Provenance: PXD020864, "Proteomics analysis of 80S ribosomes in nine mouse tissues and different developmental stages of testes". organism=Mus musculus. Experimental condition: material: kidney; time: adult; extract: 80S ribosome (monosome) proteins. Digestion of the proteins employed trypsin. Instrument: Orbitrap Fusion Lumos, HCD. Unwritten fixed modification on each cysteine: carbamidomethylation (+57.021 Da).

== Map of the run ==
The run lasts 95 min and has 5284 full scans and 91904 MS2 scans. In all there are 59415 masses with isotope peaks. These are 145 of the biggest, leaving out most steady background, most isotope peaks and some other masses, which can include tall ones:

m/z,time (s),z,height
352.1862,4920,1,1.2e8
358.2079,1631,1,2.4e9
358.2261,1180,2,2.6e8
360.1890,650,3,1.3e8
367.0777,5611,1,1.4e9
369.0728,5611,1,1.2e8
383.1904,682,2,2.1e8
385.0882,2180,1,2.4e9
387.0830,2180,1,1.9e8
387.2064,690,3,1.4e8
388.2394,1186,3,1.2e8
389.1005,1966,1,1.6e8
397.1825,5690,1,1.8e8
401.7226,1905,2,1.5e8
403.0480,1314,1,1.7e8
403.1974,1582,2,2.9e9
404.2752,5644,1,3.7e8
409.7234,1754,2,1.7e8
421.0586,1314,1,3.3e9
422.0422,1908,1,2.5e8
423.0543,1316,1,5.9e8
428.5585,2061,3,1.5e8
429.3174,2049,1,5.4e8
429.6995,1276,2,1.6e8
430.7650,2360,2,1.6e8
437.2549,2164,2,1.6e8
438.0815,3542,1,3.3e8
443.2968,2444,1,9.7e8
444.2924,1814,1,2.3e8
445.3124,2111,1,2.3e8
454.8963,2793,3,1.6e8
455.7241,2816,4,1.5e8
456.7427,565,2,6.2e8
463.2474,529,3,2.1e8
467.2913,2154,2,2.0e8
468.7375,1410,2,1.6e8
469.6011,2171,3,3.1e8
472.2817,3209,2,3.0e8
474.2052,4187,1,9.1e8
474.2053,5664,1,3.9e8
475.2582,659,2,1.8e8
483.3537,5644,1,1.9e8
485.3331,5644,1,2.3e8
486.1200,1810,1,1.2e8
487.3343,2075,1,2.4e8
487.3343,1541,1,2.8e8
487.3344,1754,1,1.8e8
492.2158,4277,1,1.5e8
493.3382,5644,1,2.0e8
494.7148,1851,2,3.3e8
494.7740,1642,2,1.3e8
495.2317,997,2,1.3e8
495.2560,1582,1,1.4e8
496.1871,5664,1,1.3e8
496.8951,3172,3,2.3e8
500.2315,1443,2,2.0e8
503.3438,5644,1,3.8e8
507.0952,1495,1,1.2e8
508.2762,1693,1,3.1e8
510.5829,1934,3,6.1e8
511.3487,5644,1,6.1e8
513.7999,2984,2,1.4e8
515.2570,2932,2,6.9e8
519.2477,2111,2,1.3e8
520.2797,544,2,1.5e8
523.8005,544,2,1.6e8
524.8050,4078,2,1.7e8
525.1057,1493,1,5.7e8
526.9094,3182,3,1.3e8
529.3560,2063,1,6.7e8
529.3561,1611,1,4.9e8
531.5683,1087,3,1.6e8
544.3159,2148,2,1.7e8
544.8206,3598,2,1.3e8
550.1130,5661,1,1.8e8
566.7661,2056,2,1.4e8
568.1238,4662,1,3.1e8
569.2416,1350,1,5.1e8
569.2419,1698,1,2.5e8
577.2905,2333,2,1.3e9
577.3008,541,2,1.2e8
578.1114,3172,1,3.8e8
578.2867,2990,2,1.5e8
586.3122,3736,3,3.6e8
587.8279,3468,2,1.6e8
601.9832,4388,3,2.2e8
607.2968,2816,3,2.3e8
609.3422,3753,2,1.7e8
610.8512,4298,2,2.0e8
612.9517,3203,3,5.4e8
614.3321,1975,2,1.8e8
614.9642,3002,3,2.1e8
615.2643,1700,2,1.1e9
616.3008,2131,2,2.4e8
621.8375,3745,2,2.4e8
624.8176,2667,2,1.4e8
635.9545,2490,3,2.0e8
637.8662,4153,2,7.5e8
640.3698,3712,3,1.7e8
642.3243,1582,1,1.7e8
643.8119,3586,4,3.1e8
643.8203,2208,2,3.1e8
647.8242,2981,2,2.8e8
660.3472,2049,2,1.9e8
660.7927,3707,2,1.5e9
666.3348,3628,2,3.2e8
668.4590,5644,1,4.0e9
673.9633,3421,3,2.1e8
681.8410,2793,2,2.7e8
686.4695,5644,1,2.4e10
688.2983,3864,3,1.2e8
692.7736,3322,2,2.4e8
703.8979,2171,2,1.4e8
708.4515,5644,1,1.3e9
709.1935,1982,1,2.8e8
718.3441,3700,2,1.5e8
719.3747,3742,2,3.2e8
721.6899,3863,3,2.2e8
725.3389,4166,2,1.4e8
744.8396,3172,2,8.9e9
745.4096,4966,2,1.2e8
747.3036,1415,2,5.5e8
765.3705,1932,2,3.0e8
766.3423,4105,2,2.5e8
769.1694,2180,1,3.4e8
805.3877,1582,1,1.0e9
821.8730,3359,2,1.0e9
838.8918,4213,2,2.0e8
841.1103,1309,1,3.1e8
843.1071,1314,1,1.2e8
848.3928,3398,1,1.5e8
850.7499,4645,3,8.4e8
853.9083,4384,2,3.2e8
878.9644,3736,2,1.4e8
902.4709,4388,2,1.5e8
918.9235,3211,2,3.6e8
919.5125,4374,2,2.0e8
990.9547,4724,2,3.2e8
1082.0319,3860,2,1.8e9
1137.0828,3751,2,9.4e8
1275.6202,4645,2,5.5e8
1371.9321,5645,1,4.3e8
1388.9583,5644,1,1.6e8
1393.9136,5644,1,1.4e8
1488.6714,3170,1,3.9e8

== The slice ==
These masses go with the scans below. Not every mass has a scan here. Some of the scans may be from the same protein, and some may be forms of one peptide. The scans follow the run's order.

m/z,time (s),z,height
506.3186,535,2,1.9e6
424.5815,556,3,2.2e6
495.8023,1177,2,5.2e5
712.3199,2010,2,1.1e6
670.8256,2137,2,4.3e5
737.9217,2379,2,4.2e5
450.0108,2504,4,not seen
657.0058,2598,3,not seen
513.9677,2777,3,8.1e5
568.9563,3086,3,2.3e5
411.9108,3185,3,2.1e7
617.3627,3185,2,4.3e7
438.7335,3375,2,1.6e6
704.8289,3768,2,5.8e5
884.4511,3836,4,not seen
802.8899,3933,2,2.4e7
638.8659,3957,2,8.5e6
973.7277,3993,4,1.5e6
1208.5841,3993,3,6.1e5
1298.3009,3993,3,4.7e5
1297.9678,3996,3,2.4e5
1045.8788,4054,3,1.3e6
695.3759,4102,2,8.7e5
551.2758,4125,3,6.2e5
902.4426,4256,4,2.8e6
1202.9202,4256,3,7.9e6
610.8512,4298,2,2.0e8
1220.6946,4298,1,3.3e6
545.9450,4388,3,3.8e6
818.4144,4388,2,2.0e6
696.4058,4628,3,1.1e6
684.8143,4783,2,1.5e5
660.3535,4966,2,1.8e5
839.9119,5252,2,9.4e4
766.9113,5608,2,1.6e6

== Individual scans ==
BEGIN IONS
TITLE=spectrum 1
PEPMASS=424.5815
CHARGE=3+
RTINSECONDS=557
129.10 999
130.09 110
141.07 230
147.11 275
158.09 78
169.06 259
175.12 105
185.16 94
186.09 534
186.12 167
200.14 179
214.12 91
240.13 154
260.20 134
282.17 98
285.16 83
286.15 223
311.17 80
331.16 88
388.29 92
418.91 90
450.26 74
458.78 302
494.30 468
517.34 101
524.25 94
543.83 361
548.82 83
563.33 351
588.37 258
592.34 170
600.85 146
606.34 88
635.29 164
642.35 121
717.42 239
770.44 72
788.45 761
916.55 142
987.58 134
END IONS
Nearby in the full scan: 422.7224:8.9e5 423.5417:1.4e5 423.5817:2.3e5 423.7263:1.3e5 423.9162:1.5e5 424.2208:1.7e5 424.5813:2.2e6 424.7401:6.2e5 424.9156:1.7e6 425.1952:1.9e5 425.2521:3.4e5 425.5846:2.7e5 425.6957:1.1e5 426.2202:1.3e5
Peptide call: ANVAKAEAEKIK, probability 99%
Source protein: Large ribosomal subunit protein bL12m (Mrpl12, Q9DB15)
Explained peaks: 129.10 is y1-H2O, 130.09 is y1-NH3, 147.11 is y1, 158.09 is a2, 169.06 is b2-NH3, 186.09 is b2, 186.12 is int. NV-CO, 200.14 is int. AK, 214.12 is int. NV, 260.20 is y2, 285.16 is b3, 388.29 is y3, 418.91 is precursor-NH3+++, 450.26 is y8-NH3++, 458.78 is y8++, 494.30 is y9++, 517.34 is y4, 543.83 is y10++, 588.37 is y5, 592.34 is y11-NH3++, 600.85 is y11++, 717.42 is y6, 770.44 is y7-H2O, 788.45 is y7, 916.55 is y8, 987.58 is y9

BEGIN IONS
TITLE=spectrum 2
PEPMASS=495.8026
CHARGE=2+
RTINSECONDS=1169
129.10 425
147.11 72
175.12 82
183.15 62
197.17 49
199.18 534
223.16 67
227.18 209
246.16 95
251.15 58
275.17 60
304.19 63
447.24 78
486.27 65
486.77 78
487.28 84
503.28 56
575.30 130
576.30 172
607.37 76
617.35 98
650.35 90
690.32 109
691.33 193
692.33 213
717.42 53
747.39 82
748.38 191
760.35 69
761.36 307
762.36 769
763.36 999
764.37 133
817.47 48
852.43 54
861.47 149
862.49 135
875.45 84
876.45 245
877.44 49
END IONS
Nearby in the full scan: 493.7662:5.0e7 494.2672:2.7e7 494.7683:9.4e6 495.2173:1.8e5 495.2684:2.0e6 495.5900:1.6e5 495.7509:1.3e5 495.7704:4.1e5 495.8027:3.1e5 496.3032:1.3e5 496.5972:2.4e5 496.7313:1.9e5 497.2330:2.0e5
Peptide call: KVLFVEQK, probability 90%
Source protein: Large ribosomal subunit protein bL33m (Mrpl33, Q9CQP0)
Explained peaks: 129.10 is y1-H2O, 147.11 is y1, 275.17 is y2, 503.28 is y4, 650.35 is y5

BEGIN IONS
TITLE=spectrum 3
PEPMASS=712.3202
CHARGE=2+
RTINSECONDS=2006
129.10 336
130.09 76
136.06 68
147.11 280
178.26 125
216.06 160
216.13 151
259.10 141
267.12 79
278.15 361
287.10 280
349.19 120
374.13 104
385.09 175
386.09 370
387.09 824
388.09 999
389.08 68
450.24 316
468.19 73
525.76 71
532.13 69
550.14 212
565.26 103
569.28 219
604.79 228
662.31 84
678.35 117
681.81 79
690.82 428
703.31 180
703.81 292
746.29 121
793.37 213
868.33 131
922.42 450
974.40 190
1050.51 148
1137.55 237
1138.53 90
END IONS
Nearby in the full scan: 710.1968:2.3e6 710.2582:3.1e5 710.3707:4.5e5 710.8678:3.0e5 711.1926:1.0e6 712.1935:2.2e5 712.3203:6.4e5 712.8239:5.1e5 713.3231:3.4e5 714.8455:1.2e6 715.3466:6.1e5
Peptide call: (+43.01)-GDASKEDIDTAMK, probability 90%
Source protein: Hydroxyacyl-coenzyme A dehydrogenase, mitochondrial (Hadh, Q61425)
Explained peaks: 129.10 is y1-H2O, 130.09 is y1-NH3, 147.11 is y1, 216.06 is b2, 216.13 is int. SK, 259.10 is a3, 278.15 is y2, 287.10 is b3, 349.19 is y3, 374.13 is b4, 450.24 is y4, 525.76 is y9++, 565.26 is y5, 569.28 is y10++, 604.79 is y11++, 662.31 is y12++, 678.35 is y6, 703.31 is precursor-H2O++, 703.81 is precursor-NH3++, 746.29 is b7, 793.37 is y7, 922.42 is y8, 974.40 is b9, 1050.51 is y9, 1137.55 is y10

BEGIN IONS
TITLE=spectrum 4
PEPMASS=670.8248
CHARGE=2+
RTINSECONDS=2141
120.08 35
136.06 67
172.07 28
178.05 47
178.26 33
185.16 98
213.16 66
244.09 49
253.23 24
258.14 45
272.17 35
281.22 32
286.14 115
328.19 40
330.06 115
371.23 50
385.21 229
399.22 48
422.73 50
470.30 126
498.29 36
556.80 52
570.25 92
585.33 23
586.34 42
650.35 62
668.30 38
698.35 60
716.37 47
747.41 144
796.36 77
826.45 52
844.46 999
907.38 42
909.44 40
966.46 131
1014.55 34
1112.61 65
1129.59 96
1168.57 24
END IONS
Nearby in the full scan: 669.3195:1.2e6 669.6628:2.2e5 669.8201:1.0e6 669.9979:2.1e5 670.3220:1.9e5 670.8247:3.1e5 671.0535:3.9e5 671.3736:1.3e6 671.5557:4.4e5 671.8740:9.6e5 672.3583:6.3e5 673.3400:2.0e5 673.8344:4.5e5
Peptide call: SSSLGLQEYNSR, probability 90%
Source protein: Rab11 family-interacting protein 3 (Rab11fip3, Q8CHD8)
Explained peaks: 244.09 is b3-H2O, 668.30 is y5, 796.36 is y6, 909.44 is y7, 966.46 is y8

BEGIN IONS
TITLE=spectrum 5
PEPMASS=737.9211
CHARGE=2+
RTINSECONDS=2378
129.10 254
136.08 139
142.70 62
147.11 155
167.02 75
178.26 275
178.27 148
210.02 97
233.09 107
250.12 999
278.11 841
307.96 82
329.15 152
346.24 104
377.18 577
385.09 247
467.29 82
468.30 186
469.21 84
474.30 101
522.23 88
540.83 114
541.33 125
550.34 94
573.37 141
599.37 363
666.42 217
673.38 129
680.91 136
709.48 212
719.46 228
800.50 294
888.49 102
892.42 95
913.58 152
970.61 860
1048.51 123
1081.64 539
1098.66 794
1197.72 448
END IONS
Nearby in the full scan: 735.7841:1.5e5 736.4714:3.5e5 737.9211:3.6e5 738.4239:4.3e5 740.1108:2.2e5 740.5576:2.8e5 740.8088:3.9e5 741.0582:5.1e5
Peptide call: NYVQGINLVQAKK, probability 99%
Source protein: Large ribosomal subunit protein bL12m (Mrpl12, Q9DB15)
Explained peaks: 129.10 is y1-H2O, 136.08 is immonium Y, 147.11 is y1, 250.12 is a2, 278.11 is b2, 346.24 is y3, 377.18 is b3, 474.30 is y4, 541.33 is y10-NH3++, 573.37 is y5, 599.37 is y11++, 800.50 is y7, 913.58 is y8, 970.61 is y9, 1081.64 is y10-NH3, 1098.66 is y10, 1197.72 is y11

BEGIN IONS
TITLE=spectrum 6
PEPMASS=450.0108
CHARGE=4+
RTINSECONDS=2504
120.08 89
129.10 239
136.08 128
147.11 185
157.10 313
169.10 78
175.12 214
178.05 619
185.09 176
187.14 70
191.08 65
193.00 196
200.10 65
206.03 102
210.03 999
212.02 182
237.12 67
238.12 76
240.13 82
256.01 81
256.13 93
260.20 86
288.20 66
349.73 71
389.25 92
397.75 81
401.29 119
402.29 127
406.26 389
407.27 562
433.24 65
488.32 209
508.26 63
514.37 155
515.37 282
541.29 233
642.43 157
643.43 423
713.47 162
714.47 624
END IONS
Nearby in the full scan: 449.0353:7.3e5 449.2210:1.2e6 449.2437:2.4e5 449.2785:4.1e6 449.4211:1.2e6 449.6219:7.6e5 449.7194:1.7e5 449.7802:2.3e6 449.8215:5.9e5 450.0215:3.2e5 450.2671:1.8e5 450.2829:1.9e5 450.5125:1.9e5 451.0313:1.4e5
Peptide call: EKLSLLHYDPIVNKK, probability 90%
Source protein: Large ribosomal subunit protein bL33m (Mrpl33, Q9CQP0)
Explained peaks: 129.10 is y1-H2O, 136.08 is immonium Y, 147.11 is y1, 240.13 is b2-H2O, 349.73 is y6++, 389.25 is y3, 488.32 is y4, 541.29 is b9-H2O++
Another precursor seems to contribute: SPAQILLR/2 at m/z 449.28, with 175.12 is y1, 185.09 is b2, 256.13 is b3, 288.20 is y2, 401.29 is y3, 514.37 is y4, 642.43 is y5

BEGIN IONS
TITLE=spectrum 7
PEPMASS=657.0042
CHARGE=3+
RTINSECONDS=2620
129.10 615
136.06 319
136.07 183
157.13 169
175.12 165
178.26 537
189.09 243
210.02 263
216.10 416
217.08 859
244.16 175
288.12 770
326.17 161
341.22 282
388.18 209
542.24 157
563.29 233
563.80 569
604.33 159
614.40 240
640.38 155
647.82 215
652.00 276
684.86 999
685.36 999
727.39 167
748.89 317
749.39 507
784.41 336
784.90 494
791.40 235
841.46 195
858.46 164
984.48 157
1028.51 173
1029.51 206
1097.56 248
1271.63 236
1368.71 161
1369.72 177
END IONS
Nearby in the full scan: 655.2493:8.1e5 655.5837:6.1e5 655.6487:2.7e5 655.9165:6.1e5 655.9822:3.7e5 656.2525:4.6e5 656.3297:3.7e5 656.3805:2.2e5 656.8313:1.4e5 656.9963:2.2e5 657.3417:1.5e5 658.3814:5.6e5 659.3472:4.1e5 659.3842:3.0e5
Peptide call: SEALAGAPLDNAPKEYPPK with an M+1 precursor, probability 60%; SEALAGAPLDN(+0.98)APKEYPPK, probability 15%; anything else, probability 25%
Source protein: Large ribosomal subunit protein bL12m (Mrpl12, Q9DB15), if the peptide is right
Explained peaks, assuming the first: 129.10 is y1-H2O, 136.07 is immonium Y, 189.09 is a2, 217.08 is b2, 244.16 is y2, 288.12 is b3, 341.22 is y3, 684.86 is y12++, 685.36 is y12++ isotope, 748.89 is y14++, 749.39 is y14++ isotope, 784.41 is y15++, 1368.71 is y12, 1369.72 is y12 isotope

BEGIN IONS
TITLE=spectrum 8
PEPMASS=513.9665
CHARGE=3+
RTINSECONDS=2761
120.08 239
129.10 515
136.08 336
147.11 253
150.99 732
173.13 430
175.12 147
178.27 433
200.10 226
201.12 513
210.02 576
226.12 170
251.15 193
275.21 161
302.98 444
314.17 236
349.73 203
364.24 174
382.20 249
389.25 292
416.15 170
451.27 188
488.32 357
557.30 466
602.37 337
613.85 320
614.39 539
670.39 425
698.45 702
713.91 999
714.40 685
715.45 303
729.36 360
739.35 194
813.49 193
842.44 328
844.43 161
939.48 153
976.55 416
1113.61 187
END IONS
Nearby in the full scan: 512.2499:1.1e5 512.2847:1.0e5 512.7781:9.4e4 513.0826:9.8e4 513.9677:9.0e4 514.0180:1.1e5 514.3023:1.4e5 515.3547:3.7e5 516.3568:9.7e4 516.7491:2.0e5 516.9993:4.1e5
Relative to scan 6, this peptide measures about 257.14 Da lighter. The peaks in common include that scan's y1, y3, y4 and y6++.
Peptide call: LSLLHYDPIVNKK, probability 99%
Source protein: Large ribosomal subunit protein bL33m (Mrpl33, Q9CQP0)
Explained peaks: 129.10 is y1-H2O, 136.08 is immonium Y, 147.11 is y1, 173.13 is a2, 201.12 is b2, 251.15 is int. LH, 275.21 is y2, 349.73 is y6++, 364.24 is int. LLH, 389.25 is y3, 416.15 is int. HYD, 451.27 is int. SLLH, 488.32 is y4, 557.30 is y9++, 613.85 is y10++, 670.39 is y11++, 698.45 is y6, 713.91 is y12++, 813.49 is y7, 842.44 is b7, 939.48 is b8, 976.55 is y8, 1113.61 is y9

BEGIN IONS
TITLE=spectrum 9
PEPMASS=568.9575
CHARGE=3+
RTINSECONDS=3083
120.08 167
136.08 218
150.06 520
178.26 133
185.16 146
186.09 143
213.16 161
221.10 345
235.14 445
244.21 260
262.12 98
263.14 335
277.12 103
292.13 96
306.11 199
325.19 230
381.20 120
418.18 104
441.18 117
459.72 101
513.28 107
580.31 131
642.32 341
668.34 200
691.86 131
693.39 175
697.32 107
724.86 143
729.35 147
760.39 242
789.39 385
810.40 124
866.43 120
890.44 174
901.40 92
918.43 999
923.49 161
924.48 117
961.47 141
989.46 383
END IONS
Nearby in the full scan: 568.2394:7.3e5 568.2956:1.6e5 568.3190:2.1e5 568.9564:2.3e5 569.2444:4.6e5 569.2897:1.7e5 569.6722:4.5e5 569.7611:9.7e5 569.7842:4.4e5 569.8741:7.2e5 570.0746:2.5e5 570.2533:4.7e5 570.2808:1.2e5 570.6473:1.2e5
Peptide call: ANALEEQLKEQEFR, probability 60%; anything else, probability 40%
Source protein: Rab11 family-interacting protein 3 (Rab11fip3, Q8CHD8), if the peptide is right
Explained peaks: 120.08 is immonium F, 186.09 is b2, 668.34 is y10++, 724.86 is y11++, 760.39 is y12++
Another precursor seems to contribute: QRIDEFEAM/2 at m/z 569.76, with 150.06 is y1, 221.10 is y2, 513.28 is b4, 642.32 is b5, 789.39 is b6, 918.43 is b7, 989.46 is b8

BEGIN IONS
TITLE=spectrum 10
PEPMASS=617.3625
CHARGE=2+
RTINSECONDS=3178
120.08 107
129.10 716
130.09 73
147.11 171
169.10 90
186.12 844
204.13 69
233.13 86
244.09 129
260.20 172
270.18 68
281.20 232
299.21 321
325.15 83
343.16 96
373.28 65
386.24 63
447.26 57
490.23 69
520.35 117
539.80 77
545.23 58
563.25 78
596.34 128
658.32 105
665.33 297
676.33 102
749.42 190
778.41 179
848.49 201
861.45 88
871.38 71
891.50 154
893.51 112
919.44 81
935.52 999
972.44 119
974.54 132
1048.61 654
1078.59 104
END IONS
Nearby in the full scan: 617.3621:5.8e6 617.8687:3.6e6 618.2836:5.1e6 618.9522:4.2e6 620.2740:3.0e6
Peptide call: GKISVNDFIIK, probability 99%
Source protein: Dihydrolipoyllysine-residue acetyltransferase component of pyruvate dehydrogenase complex, mitochondrial (Dlat, Q8BMF4)
Explained peaks: 120.08 is immonium F, 129.10 is y1-H2O, 130.09 is y1-NH3, 147.11 is y1, 169.10 is b2-NH3, 186.12 is b2, 260.20 is y2, 281.20 is b3-H2O, 299.21 is b3, 373.28 is y3, 386.24 is b4, 490.23 is int. NDFI, 520.35 is y4, 749.42 is y6, 848.49 is y7, 861.45 is b8, 935.52 is y8, 974.54 is b9, 1048.61 is y9
Another precursor seems to contribute: ENVLIGEGAGFK/2 at m/z 617.33, with 244.09 is b2, 343.16 is b3, 665.33 is y7, 778.41 is y8, 891.50 is y9

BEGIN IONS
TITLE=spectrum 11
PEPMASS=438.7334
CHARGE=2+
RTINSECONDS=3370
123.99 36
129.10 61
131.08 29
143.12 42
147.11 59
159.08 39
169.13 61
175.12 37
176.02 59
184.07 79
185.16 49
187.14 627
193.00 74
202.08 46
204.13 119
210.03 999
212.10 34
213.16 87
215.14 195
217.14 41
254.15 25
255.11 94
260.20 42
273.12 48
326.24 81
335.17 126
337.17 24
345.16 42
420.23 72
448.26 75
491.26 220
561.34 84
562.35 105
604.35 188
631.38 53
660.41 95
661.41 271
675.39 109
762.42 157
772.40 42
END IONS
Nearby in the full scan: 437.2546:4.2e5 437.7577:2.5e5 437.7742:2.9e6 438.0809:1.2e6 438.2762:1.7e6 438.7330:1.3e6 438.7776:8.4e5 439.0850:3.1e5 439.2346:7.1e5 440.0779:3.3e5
Peptide call: (+43.01)-ASALACLK, probability 85%; anything else, probability 15%
Source protein: Dihydrolipoyllysine-residue acetyltransferase component of pyruvate dehydrogenase complex, mitochondrial (Dlat, Q8BMF4)
Explained peaks: 129.10 is y1-H2O, 147.11 is y1, 184.07 is b2-H2O, 202.08 is b2, 255.11 is b3-H2O, 260.20 is y2, 273.12 is b3, 345.16 is int. LAC, 420.23 is y3, 491.26 is y4, 604.35 is y5, 675.39 is y6, 762.42 is y7

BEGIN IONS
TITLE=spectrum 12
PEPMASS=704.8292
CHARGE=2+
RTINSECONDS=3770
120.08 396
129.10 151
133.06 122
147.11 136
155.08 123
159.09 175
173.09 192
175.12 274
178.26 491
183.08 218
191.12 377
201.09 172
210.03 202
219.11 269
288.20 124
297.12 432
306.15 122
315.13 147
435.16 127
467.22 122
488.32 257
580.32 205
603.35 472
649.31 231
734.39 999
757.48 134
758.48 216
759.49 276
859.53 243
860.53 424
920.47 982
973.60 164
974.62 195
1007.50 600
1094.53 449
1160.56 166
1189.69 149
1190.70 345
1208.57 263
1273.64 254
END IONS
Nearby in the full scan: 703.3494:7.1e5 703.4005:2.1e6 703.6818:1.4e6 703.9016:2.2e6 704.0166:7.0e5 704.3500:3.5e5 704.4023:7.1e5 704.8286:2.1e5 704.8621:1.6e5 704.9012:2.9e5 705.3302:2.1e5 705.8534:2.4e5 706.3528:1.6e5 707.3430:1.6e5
Peptide call: EANSSWMDTVIR, probability 99%
Source protein: Dihydrolipoyllysine-residue acetyltransferase component of pyruvate dehydrogenase complex, mitochondrial (Dlat, Q8BMF4)
Explained peaks: 159.09 is immonium W, 173.09 is a2, 175.12 is y1, 183.08 is b2-H2O, 201.09 is b2, 288.20 is y2, 297.12 is b3-H2O, 315.13 is b3, 488.32 is y4, 603.35 is y5, 734.39 is y6, 920.47 is y7, 1007.50 is y8, 1094.53 is y9, 1208.57 is y10

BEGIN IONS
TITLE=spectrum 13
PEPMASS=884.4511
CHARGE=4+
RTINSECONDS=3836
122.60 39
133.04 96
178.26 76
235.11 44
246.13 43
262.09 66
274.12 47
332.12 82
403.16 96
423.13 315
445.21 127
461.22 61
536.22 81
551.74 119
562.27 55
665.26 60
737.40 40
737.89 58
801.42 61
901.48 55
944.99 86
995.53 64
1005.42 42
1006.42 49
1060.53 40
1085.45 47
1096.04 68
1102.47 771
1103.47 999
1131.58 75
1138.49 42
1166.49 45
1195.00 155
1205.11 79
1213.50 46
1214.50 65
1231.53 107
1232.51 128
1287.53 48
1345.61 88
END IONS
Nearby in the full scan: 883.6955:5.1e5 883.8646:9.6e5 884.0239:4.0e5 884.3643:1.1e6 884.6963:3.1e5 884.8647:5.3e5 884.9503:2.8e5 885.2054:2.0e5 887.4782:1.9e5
Peptide call: LDKFAAEHTIFASNTSSLQITNIANATTRQDR, probability 90%
Source protein: Hydroxyacyl-coenzyme A dehydrogenase, mitochondrial (Hadh, Q61425)
Explained peaks: 737.40 is y13++, 801.42 is y14++, 901.48 is y16++, 944.99 is y17++, 995.53 is y18++, 1096.04 is y20++, 1131.58 is y21++, 1205.11 is y22++

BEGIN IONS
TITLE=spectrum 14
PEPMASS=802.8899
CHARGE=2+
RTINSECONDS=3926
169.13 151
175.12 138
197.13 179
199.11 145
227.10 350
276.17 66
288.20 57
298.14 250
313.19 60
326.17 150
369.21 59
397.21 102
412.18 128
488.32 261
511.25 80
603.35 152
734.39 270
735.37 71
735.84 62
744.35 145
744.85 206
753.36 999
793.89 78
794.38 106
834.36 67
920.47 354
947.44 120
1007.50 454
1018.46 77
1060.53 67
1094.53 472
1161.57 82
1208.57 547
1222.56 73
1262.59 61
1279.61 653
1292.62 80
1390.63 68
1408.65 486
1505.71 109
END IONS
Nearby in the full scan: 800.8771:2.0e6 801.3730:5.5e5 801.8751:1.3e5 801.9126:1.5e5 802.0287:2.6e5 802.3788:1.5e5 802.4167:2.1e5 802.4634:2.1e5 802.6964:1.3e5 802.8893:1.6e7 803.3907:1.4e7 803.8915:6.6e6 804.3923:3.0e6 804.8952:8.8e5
Compared with scan 12, this peptide measures about 196.12 Da heavier. Shared peaks include scan 12's y2, y4, y5, y6, y7, y8, y9 and y10. Moved by the same mass: that scan's b2 to 397.21 (b4 here), b3 to 511.25 (b5 here).
Peptide call: VPEANSSWMDTVIR, probability 99%
Source protein: Dihydrolipoyllysine-residue acetyltransferase component of pyruvate dehydrogenase complex, mitochondrial (Dlat, Q8BMF4)
Explained peaks: 169.13 is a2, 175.12 is y1, 197.13 is b2, 199.11 is int. PE-CO, 227.10 is int. PE, 288.20 is y2, 298.14 is int. PEA, 326.17 is b3, 369.21 is a4, 397.21 is b4, 412.18 is int. PEAN, 488.32 is y4, 511.25 is b5, 603.35 is y5, 734.39 is y6, 744.35 is y13-H2O++, 744.85 is y13-NH3++, 753.36 is y13++, 793.89 is precursor-H2O++, 794.38 is precursor-NH3++, 920.47 is y7, 1007.50 is y8, 1094.53 is y9, 1208.57 is y10, 1262.59 is y11-NH3, 1279.61 is y11, 1390.63 is y12-H2O, 1408.65 is y12, 1505.71 is y13
Another precursor seems to contribute: QAIMTILDQEADTR/2 at m/z 802.90, with 276.17 is y2, 313.19 is b3, 834.36 is y7, 947.44 is y8, 1060.53 is y9, 1161.57 is y10, 1292.62 is y11

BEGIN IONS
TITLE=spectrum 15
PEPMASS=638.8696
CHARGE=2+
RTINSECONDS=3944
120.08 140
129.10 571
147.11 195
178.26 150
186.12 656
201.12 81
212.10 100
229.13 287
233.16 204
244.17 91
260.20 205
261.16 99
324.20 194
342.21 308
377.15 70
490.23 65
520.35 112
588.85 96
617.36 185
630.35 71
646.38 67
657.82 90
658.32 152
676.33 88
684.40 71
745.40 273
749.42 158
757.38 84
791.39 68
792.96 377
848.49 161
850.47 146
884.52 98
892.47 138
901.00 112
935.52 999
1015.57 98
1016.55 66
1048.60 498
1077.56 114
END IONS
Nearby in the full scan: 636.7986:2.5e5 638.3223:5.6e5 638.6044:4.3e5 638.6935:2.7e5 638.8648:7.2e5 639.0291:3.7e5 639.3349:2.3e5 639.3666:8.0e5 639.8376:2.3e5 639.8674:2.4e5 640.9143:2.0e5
Relative to scan 10, this peptide measures about 43.01 Da heavier. Shared peaks include scan 10's y1, y2, y4, y6, y7, y8 and y9. Moved by the same mass: that scan's b3 to 342.21.
Peptide call: (+43.01)-GKISVNDFIIK, probability 85%; anything else, probability 15%
Source protein: Dihydrolipoyllysine-residue acetyltransferase component of pyruvate dehydrogenase complex, mitochondrial (Dlat, Q8BMF4)
Explained peaks: 120.08 is immonium F, 129.10 is y1-H2O, 147.11 is y1, 201.12 is int. IS, 212.10 is b2-NH3, 229.13 is b2, 233.16 is int. FI-CO, 260.20 is y2, 261.16 is int. FI, 324.20 is b3-H2O, 342.21 is b3, 377.15 is int. NDF, 490.23 is int. NDFI, 520.35 is y4, 588.85 is y10++, 617.36 is y5-H2O, 630.35 is precursor-NH3++, 749.42 is y6, 757.38 is b7, 848.49 is y7, 935.52 is y8, 1048.60 is y9

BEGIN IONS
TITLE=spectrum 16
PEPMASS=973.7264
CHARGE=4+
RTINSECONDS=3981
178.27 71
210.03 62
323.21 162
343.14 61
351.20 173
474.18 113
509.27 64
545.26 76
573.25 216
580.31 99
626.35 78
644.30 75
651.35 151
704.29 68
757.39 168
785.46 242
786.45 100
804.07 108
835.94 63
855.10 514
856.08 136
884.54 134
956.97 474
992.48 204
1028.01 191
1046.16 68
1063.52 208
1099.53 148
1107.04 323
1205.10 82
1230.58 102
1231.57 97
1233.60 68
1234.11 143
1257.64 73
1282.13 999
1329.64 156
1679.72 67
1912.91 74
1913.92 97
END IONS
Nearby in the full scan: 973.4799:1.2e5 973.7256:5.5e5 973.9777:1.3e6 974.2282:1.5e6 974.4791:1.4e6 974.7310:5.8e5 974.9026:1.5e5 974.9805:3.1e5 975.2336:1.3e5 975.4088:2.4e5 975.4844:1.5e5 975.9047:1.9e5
Peptide call: IQDVGLMPMGGMVPGPVSAAAPASEAAEEEDVPKQKER, probability 90%
Source protein: Large ribosomal subunit protein bL12m (Mrpl12, Q9DB15)
Explained peaks: 343.14 is int. PMGG, 351.20 is int. VPGP, 474.18 is int. PMGGM, 509.27 is int. PGPVSA, 573.25 is int. PMGGMV, 626.35 is b6, 757.39 is b7, 785.46 is y6, 855.10 is y25+++, 884.54 is y7, 956.97 is y17++, 992.48 is y18++, 1028.01 is y19++, 1063.52 is y20++, 1099.53 is b11, 1107.04 is y21++, 1205.10 is y23++, 1230.58 is b12, 1233.60 is y24++, 1234.11 is y24++ isotope, 1257.64 is y10, 1282.13 is y25++, 1329.64 is b13, 1912.91 is y17, 1913.92 is y17 isotope

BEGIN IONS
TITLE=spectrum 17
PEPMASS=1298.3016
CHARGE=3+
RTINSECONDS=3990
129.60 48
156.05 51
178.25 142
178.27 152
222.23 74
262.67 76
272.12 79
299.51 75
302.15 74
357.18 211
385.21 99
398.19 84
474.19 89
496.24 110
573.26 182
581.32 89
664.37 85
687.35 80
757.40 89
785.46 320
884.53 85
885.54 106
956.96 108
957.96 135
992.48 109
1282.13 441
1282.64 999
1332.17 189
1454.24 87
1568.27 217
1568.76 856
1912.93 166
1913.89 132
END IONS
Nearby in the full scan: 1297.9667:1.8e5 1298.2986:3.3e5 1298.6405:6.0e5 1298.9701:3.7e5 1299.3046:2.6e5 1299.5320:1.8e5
Peptide call: IQDVGLMPMGGMVPGPVSAAAPASEAAEEEDVPKQKER with an M+1 precursor, probability 60%; anything else, probability 40%
Source protein: Large ribosomal subunit protein bL12m (Mrpl12, Q9DB15), if the peptide is right
Explained peaks: 357.18 is b3, 385.21 is int. DVGL, 474.19 is int. PMGGM, 496.24 is b5-NH3, 573.26 is int. PMGGMV, 757.40 is b7, 785.46 is y6, 884.53 is y7, 885.54 is y7 isotope, 956.96 is y17++, 992.48 is y18++, 1282.13 is y25++, 1282.64 is y25++ isotope, 1454.24 is y29++, 1568.27 is y31++, 1568.76 is y31++ isotope, 1912.93 is y17

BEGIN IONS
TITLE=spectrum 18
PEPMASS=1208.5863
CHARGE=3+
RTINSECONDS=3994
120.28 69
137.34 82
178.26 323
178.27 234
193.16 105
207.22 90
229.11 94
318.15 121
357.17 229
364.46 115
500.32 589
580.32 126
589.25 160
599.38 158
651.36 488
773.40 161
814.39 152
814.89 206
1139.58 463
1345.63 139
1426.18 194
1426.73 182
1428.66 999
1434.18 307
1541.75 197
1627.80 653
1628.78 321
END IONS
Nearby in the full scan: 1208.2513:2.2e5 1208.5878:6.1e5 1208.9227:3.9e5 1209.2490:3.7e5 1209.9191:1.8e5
Peptide call: IQDVGLM(+15.99)PMGGMVPGPVSAAAPASEAAEEEDVPKQK with an M+1 precursor, probability 50%; IQDVGLMPM(+15.99)GGMVPGPVSAAAPASEAAEEEDVPKQK with an M+1 precursor, probability 5%; anything else, probability 45%
Source protein: Large ribosomal subunit protein bL12m (Mrpl12, Q9DB15), if the peptide is right
Explained peaks, assuming the first: 318.15 is int. GLM(+15.99), 357.17 is b3, 500.32 is y4, 599.38 is y5, 773.40 is b7, 814.39 is y15++, 814.89 is y15++ isotope, 1139.58 is y23++, 1345.63 is b13, 1627.80 is y15

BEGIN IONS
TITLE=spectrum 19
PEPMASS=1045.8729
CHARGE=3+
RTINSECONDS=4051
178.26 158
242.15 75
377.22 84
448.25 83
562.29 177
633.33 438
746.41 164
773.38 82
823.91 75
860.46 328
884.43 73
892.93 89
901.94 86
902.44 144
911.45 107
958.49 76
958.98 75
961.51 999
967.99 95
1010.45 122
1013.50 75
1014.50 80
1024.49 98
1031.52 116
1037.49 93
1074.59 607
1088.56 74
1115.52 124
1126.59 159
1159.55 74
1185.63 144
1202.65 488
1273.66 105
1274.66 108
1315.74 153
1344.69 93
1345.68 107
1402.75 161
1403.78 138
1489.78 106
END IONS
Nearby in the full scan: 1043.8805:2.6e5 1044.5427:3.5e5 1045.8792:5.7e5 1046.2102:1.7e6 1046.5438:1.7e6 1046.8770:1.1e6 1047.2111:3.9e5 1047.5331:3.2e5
Peptide call: LDKFAAEHTIFASNTSSLQITNIANATTR, probability 99%
Source protein: Hydroxyacyl-coenzyme A dehydrogenase, mitochondrial (Hadh, Q61425)
Explained peaks: 242.15 is int. LQ, 377.22 is y3, 448.25 is y4, 562.29 is y5, 633.33 is y6, 746.41 is y7, 773.38 is b14++, 823.91 is b15++, 860.46 is y8, 901.94 is b17-H2O++, 902.44 is b17-NH3++, 958.49 is b18-H2O++, 958.98 is b18-NH3++, 961.51 is y9, 1013.50 is b9, 1014.50 is b9 isotope, 1031.52 is b19++, 1074.59 is y10, 1126.59 is b10, 1185.63 is y11-NH3, 1202.65 is y11, 1273.66 is b11, 1274.66 is b11 isotope, 1315.74 is y12, 1344.69 is b12, 1402.75 is y13, 1489.78 is y14

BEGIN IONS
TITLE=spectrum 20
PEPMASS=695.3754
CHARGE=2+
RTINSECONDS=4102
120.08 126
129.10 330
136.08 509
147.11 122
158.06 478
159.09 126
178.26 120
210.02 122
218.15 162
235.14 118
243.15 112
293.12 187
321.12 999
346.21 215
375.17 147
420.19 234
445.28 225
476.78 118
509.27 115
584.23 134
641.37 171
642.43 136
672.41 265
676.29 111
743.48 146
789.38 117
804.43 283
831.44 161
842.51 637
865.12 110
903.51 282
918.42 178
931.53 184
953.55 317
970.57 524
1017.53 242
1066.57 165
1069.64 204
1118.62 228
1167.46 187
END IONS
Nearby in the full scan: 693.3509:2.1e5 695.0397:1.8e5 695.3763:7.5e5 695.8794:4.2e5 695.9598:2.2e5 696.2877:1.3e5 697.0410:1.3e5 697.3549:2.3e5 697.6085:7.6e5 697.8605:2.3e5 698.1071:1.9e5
Peptide call: (+43.01)-NYVQGINLVQAK, probability 90%
Source protein: Large ribosomal subunit protein bL12m (Mrpl12, Q9DB15)
Explained peaks: 129.10 is y1-H2O, 136.08 is immonium Y, 147.11 is y1, 158.06 is b1, 218.15 is y2, 293.12 is a2, 321.12 is b2, 346.21 is y3, 420.19 is b3, 445.28 is y4, 842.51 is y8, 953.55 is y9-NH3, 970.57 is y9, 1069.64 is y10

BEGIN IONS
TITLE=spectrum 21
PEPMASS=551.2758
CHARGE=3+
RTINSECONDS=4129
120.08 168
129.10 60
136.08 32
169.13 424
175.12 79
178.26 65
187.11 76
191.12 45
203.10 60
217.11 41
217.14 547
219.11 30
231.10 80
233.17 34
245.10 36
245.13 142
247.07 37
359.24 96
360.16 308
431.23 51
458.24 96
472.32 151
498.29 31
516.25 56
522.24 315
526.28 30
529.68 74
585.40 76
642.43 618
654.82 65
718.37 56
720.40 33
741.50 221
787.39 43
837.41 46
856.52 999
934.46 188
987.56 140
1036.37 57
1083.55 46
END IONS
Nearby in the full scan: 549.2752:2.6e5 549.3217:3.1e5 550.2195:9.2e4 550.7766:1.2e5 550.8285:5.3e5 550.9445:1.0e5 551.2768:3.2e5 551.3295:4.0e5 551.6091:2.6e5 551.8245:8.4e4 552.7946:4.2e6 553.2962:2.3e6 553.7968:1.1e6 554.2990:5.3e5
Peptide call: FAGLHFFNPVPM(+15.99)MK, probability 45%; FAGLHFFNPVPMM(+15.99)K, probability 45%
Source protein: Hydroxyacyl-coenzyme A dehydrogenase, mitochondrial (Hadh, Q61425)
Explained peaks, assuming the first: 120.08 is immonium F, 129.10 is y1-H2O, 191.12 is a2, 219.11 is b2, 458.24 is y4-CH4SO, 516.25 is b9++, 522.24 is y4, 526.28 is b5, 718.37 is y6, 934.46 is b8

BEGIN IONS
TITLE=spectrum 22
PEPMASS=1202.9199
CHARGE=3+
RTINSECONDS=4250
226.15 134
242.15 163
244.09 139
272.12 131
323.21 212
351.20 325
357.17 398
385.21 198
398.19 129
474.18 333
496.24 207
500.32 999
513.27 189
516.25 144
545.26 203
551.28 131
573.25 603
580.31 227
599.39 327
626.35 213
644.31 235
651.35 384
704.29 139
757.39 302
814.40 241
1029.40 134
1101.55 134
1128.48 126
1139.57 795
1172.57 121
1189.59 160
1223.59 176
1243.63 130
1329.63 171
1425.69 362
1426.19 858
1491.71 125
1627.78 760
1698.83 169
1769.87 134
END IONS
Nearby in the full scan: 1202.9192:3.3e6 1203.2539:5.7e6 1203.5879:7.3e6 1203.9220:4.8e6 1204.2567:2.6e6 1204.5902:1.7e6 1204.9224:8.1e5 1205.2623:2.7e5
Compared with scan 16, the neutral mass is about 285.14 Da lighter. The peaks in common include scan 16's b6, b7 and b13. Shifted by that mass, divided by the ion's charge: scan 16's y6 to 500.32 (y4 here), y7 to 599.39 (y5 here), y17 to 1627.78 (y15 here), y17++ to 814.40 (y15++ here), y25++ to 1139.57 (y23++ here).
Peptide call: IQDVGLMPMGGMVPGPVSAAAPASEAAEEEDVPKQK, probability 90%
Source protein: Large ribosomal subunit protein bL12m (Mrpl12, Q9DB15)
Explained peaks: 226.15 is int. PK, 242.15 is b2, 244.09 is int. QD, 272.12 is int. DVG, 351.20 is int. VPGP, 357.17 is b3, 474.18 is int. PMGGM, 496.24 is b5-NH3, 500.32 is y4, 513.27 is b5, 551.28 is y9++, 573.25 is int. PMGGMV, 599.39 is y5, 626.35 is b6, 757.39 is b7, 814.40 is y15++, 1101.55 is y9, 1139.57 is y23++, 1172.57 is y10, 1243.63 is y11, 1329.63 is b13, 1425.69 is y29++, 1426.19 is y29++ isotope, 1627.78 is y15, 1698.83 is y16, 1769.87 is y17

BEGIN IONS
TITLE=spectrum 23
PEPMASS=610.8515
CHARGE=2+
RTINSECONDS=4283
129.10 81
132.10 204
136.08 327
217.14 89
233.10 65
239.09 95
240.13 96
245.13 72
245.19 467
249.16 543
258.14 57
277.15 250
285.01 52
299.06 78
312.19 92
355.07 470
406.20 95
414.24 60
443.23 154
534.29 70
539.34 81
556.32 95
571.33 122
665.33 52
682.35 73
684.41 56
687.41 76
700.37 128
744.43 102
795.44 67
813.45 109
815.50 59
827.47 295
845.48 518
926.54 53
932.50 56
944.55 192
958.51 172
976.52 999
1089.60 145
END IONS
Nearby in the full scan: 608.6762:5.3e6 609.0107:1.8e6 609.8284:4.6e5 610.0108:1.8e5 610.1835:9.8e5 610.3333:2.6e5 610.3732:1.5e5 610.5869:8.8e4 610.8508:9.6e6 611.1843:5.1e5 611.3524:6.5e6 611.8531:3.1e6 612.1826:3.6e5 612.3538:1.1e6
Peptide call: YLEKPITMLL, probability 99%
Source protein: Dihydrolipoyllysine-residue acetyltransferase component of pyruvate dehydrogenase complex, mitochondrial (Dlat, Q8BMF4)
Explained peaks: 132.10 is y1, 136.08 is immonium Y, 217.14 is int. ML-CO, 233.10 is int. TM, 240.13 is int. EK-H2O, 245.13 is int. ML, 245.19 is y2, 249.16 is a2, 258.14 is int. EK, 277.15 is b2, 312.19 is int. PIT, 406.20 is b3, 414.24 is b7-H2O++, 443.23 is int. PITM, 534.29 is b4, 556.32 is int. PITML, 687.41 is y6, 744.43 is b6, 815.50 is y7, 827.47 is b7-H2O, 845.48 is b7, 926.54 is y8-H2O, 944.55 is y8, 958.51 is b8-H2O, 976.52 is b8, 1089.60 is b9

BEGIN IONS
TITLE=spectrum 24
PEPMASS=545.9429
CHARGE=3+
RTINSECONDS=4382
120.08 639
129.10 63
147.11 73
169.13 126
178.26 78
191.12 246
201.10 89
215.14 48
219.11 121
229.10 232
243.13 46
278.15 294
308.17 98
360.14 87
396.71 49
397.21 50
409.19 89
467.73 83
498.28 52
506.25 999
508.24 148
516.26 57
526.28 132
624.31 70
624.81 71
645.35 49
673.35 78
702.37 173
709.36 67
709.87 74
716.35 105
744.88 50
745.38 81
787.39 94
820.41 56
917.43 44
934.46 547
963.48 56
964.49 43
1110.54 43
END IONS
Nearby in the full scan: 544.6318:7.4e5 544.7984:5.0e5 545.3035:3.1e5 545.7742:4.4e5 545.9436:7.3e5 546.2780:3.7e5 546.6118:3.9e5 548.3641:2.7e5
Peptide call: FAGLHFFNPVPMMK, probability 99%
Source protein: Hydroxyacyl-coenzyme A dehydrogenase, mitochondrial (Hadh, Q61425)
Explained peaks: 120.08 is immonium F, 129.10 is y1-H2O, 147.11 is y1, 191.12 is a2, 201.10 is b2-H2O, 219.11 is b2, 229.10 is int. PM, 278.15 is y2, 308.17 is int. GLH, 360.14 is int. PMM, 409.19 is y3, 467.73 is b8++, 498.28 is a5, 506.25 is y4, 516.26 is b9++, 526.28 is b5, 624.31 is y10++, 624.81 is y10++ isotope, 645.35 is a6, 673.35 is b6, 702.37 is y6, 709.36 is y12++, 709.87 is y12++ isotope, 744.88 is y13++, 820.41 is b7, 917.43 is b8-NH3, 934.46 is b8, 963.48 is y8, 1110.54 is y9

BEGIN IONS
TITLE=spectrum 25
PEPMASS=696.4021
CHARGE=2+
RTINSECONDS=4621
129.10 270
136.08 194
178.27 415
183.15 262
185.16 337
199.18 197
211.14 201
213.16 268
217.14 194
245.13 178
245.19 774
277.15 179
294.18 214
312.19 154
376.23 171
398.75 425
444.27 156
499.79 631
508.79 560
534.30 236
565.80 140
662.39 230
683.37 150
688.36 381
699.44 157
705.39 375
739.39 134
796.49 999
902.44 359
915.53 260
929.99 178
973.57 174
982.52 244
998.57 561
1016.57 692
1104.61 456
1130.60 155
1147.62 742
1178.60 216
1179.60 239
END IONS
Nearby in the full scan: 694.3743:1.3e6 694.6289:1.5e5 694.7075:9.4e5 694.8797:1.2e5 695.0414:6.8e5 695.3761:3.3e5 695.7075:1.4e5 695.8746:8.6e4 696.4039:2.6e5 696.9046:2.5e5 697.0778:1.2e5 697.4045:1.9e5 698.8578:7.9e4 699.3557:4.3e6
Against scan 23, this peptide measures about 171.10 Da heavier. Recurring here: that scan's y2. Moved by the same mass: scan 23's b4 to 705.39 (b5 here), b6 to 915.53 (b7 here), b7 to 1016.57 (b8 here), b8 to 1147.62 (b9 here).
Peptide call: KYLEK(+43.01)PITMLL, probability 90%
Source protein: Dihydrolipoyllysine-residue acetyltransferase component of pyruvate dehydrogenase complex, mitochondrial (Dlat, Q8BMF4)
Explained peaks: 136.08 is immonium Y, 183.15 is int. PI-CO, 211.14 is int. PI, 217.14 is int. ML-CO, 245.13 is int. ML, 245.19 is y2, 277.15 is int. YL, 294.18 is int. PIT-H2O, 312.19 is int. PIT, 376.23 is y3, 499.79 is b8-H2O++, 508.79 is b8++, 534.30 is b4, 565.80 is b9-NH3++, 688.36 is b5-NH3, 705.39 is b5, 915.53 is b7, 998.57 is b8-H2O, 1016.57 is b8, 1130.60 is b9-NH3, 1147.62 is b9

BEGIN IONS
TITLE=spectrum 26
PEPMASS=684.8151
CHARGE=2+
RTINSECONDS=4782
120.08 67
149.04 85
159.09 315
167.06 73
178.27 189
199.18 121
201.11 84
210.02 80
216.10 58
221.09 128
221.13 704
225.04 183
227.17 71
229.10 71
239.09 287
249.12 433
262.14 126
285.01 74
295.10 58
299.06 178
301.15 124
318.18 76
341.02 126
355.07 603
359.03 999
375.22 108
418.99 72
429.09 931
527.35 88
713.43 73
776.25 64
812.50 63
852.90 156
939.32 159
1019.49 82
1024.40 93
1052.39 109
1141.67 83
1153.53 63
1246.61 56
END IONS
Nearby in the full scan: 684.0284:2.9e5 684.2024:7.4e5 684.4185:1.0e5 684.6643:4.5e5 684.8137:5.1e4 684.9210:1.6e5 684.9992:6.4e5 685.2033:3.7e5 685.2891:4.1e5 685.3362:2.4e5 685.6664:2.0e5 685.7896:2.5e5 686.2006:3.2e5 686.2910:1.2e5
Peptide call: SQDWFDAWVSK, probability 60%; anything else, probability 40%
Source protein: Oxysterol-binding protein-related protein 6 (Osbpl6, Q8BXR9), if the peptide is right
Explained peaks: 120.08 is immonium F, 159.09 is immonium W, 216.10 is b2, 1153.53 is y9

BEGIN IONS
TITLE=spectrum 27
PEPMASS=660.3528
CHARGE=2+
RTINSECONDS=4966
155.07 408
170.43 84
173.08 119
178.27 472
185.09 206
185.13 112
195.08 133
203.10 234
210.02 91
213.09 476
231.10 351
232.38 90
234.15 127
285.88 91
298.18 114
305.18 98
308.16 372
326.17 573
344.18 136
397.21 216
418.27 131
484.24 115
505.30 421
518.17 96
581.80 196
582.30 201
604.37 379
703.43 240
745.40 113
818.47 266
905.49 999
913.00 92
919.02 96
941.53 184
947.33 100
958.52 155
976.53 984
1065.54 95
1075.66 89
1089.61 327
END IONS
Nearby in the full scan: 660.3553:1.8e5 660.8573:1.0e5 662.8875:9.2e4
Peptide call: ETIASDVVSLASK, probability 99%
Source protein: Dihydrolipoyllysine-residue acetyltransferase component of pyruvate dehydrogenase complex, mitochondrial (Dlat, Q8BMF4)
Explained peaks: 185.13 is int. IA, 203.10 is a2, 213.09 is b2-H2O, 231.10 is b2, 234.15 is y2, 305.18 is y3, 326.17 is b3-H2O, 344.18 is b3, 397.21 is b4-H2O, 418.27 is y4, 484.24 is b5-H2O, 505.30 is y5, 604.37 is y6, 703.43 is y7, 818.47 is y8, 905.49 is y9, 958.52 is y10-H2O, 976.53 is y10, 1089.61 is y11

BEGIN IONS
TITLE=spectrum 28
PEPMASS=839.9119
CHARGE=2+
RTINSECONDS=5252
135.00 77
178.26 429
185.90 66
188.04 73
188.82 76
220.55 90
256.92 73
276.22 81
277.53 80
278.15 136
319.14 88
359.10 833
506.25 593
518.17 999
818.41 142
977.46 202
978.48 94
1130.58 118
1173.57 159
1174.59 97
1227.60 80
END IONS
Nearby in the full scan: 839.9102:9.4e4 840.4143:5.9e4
Peptide call: (+43.01)-FAGLHFFNPVPMMK, probability 35%; anything else, probability 65%
Source protein: Hydroxyacyl-coenzyme A dehydrogenase, mitochondrial (Hadh, Q61425), if the peptide is right
Explained peaks: 278.15 is y2, 319.14 is b3, 506.25 is y4, 977.46 is b8, 1173.57 is b10

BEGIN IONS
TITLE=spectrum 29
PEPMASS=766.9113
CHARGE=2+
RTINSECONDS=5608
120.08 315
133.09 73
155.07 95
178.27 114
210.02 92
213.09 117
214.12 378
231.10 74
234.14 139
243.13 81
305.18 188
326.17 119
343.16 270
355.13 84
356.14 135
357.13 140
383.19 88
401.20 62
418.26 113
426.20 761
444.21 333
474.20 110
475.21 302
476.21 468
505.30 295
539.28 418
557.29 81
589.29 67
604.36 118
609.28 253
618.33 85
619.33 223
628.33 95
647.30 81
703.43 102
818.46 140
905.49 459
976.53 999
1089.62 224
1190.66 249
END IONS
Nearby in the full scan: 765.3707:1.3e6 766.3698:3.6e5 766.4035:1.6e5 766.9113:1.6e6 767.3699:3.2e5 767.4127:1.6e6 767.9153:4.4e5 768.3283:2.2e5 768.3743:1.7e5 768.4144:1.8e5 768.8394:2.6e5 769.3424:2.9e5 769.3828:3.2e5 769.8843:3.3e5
Compared with scan 27, the neutral mass is about 213.12 Da heavier. Shared peaks include scan 27's y4, y5, y6, y7, y8, y9, y10 and y11. Shifted by that mass: that scan's b2 to 444.21 (b4 here), b3 to 557.29 (b5 here).
Peptide call: (+43.01)-GLETIASDVVSLASK, probability 90%
Source protein: Dihydrolipoyllysine-residue acetyltransferase component of pyruvate dehydrogenase complex, mitochondrial (Dlat, Q8BMF4)
Explained peaks: 213.09 is int. ET-H2O, 214.12 is b2, 231.10 is int. ET, 234.14 is y2, 243.13 is int. LE, 305.18 is y3, 343.16 is b3, 401.20 is int. SDVV, 418.26 is y4, 426.20 is b4-H2O, 444.21 is b4, 505.30 is y5, 539.28 is b5-H2O, 557.29 is b5, 604.36 is y6, 628.33 is b6, 703.43 is y7, 818.46 is y8, 905.49 is y9, 976.53 is y10, 1089.62 is y11, 1190.66 is y12

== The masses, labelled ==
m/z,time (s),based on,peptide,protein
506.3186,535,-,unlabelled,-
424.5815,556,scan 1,ANVAKAEAEKIK,Mrpl12
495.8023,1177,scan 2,KVLFVEQK,Mrpl33
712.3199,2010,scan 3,(+43.01)-GDASKEDIDTAMK,Hadh
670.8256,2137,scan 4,SSSLGLQEYNSR,Rab11fip3
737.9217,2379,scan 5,NYVQGINLVQAKK,Mrpl12
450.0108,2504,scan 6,EKLSLLHYDPIVNKK,Mrpl33
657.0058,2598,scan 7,SEALAGAPLDNAPKEYPPK with an M+1 precursor (uncertain),"Mrpl12, if the peptide is right"
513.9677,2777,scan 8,LSLLHYDPIVNKK,Mrpl33
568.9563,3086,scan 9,ANALEEQLKEQEFR (uncertain),"Rab11fip3, if the peptide is right"
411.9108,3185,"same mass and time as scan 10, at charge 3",GKISVNDFIIK,Dlat
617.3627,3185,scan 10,GKISVNDFIIK,Dlat
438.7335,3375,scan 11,(+43.01)-ASALACLK,Dlat
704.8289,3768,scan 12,EANSSWMDTVIR,Dlat
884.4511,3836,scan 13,LDKFAAEHTIFASNTSSLQITNIANATTRQDR,Hadh
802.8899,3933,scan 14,VPEANSSWMDTVIR,Dlat
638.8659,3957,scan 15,(+43.01)-GKISVNDFIIK,Dlat
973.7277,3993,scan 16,IQDVGLMPMGGMVPGPVSAAAPASEAAEEEDVPKQKER,Mrpl12
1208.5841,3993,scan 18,IQDVGLM(+15.99)PMGGMVPGPVSAAAPASEAAEEEDVPKQK with an M+1 precursor (only a guess),"Mrpl12, if the peptide is right"
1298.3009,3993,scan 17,IQDVGLMPMGGMVPGPVSAAAPASEAAEEEDVPKQKER with an M+1 precursor (uncertain),"Mrpl12, if the peptide is right"
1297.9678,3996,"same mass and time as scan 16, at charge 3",IQDVGLMPMGGMVPGPVSAAAPASEAAEEEDVPKQKER,Mrpl12
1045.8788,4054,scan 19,LDKFAAEHTIFASNTSSLQITNIANATTR,Hadh
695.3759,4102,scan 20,(+43.01)-NYVQGINLVQAK,Mrpl12
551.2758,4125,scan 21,FAGLHFFNPVPM(+15.99)MK (site uncertain),Hadh
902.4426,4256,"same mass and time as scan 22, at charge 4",IQDVGLMPMGGMVPGPVSAAAPASEAAEEEDVPKQK,Mrpl12
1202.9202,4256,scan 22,IQDVGLMPMGGMVPGPVSAAAPASEAAEEEDVPKQK,Mrpl12
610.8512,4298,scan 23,YLEKPITMLL,Dlat
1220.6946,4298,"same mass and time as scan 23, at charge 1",YLEKPITMLL,Dlat
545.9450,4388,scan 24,FAGLHFFNPVPMMK,Hadh
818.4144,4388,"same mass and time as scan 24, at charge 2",FAGLHFFNPVPMMK,Hadh
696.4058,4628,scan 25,KYLEK(+43.01)PITMLL,Dlat
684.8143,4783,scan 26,SQDWFDAWVSK (uncertain),"Osbpl6, if the peptide is right"
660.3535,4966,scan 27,ETIASDVVSLASK,Dlat
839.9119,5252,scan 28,(+43.01)-FAGLHFFNPVPMMK (only a guess),"Hadh, if the peptide is right"
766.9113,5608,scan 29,(+43.01)-GLETIASDVVSLASK,Dlat

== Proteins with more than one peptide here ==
- Scans 1, 5, 16, 20 and 22: 5 peptides of Large ribosomal subunit protein bL12m (Mrpl12, Q9DB15). These scans cover residues 93-130, 154-166 and 177-188 of its 201 residues. Scans 7, 17 and 18 may belong here too.
- Scans 2, 6 and 8: 3 peptides of Large ribosomal subunit protein bL33m (Mrpl33, Q9CQP0). These scans cover residues 39-60 of its 65 residues.
- Scans 3, 13, 19, 21 and 24: 4 peptides of Hydroxyacyl-coenzyme A dehydrogenase, mitochondrial (Hadh, Q61425). These scans cover residues 134-179 and 237-249 of its 314 residues. Scan 28 may belong here too.
- Scans 10, 11, 12, 14, 15, 23, 25, 27 and 29: 8 peptides of Dihydrolipoyllysine-residue acetyltransferase component of pyruvate dehydrogenase complex, mitochondrial (Dlat, Q8BMF4). These scans cover residues 467-499, 528-542 and 632-642 of its 642 residues.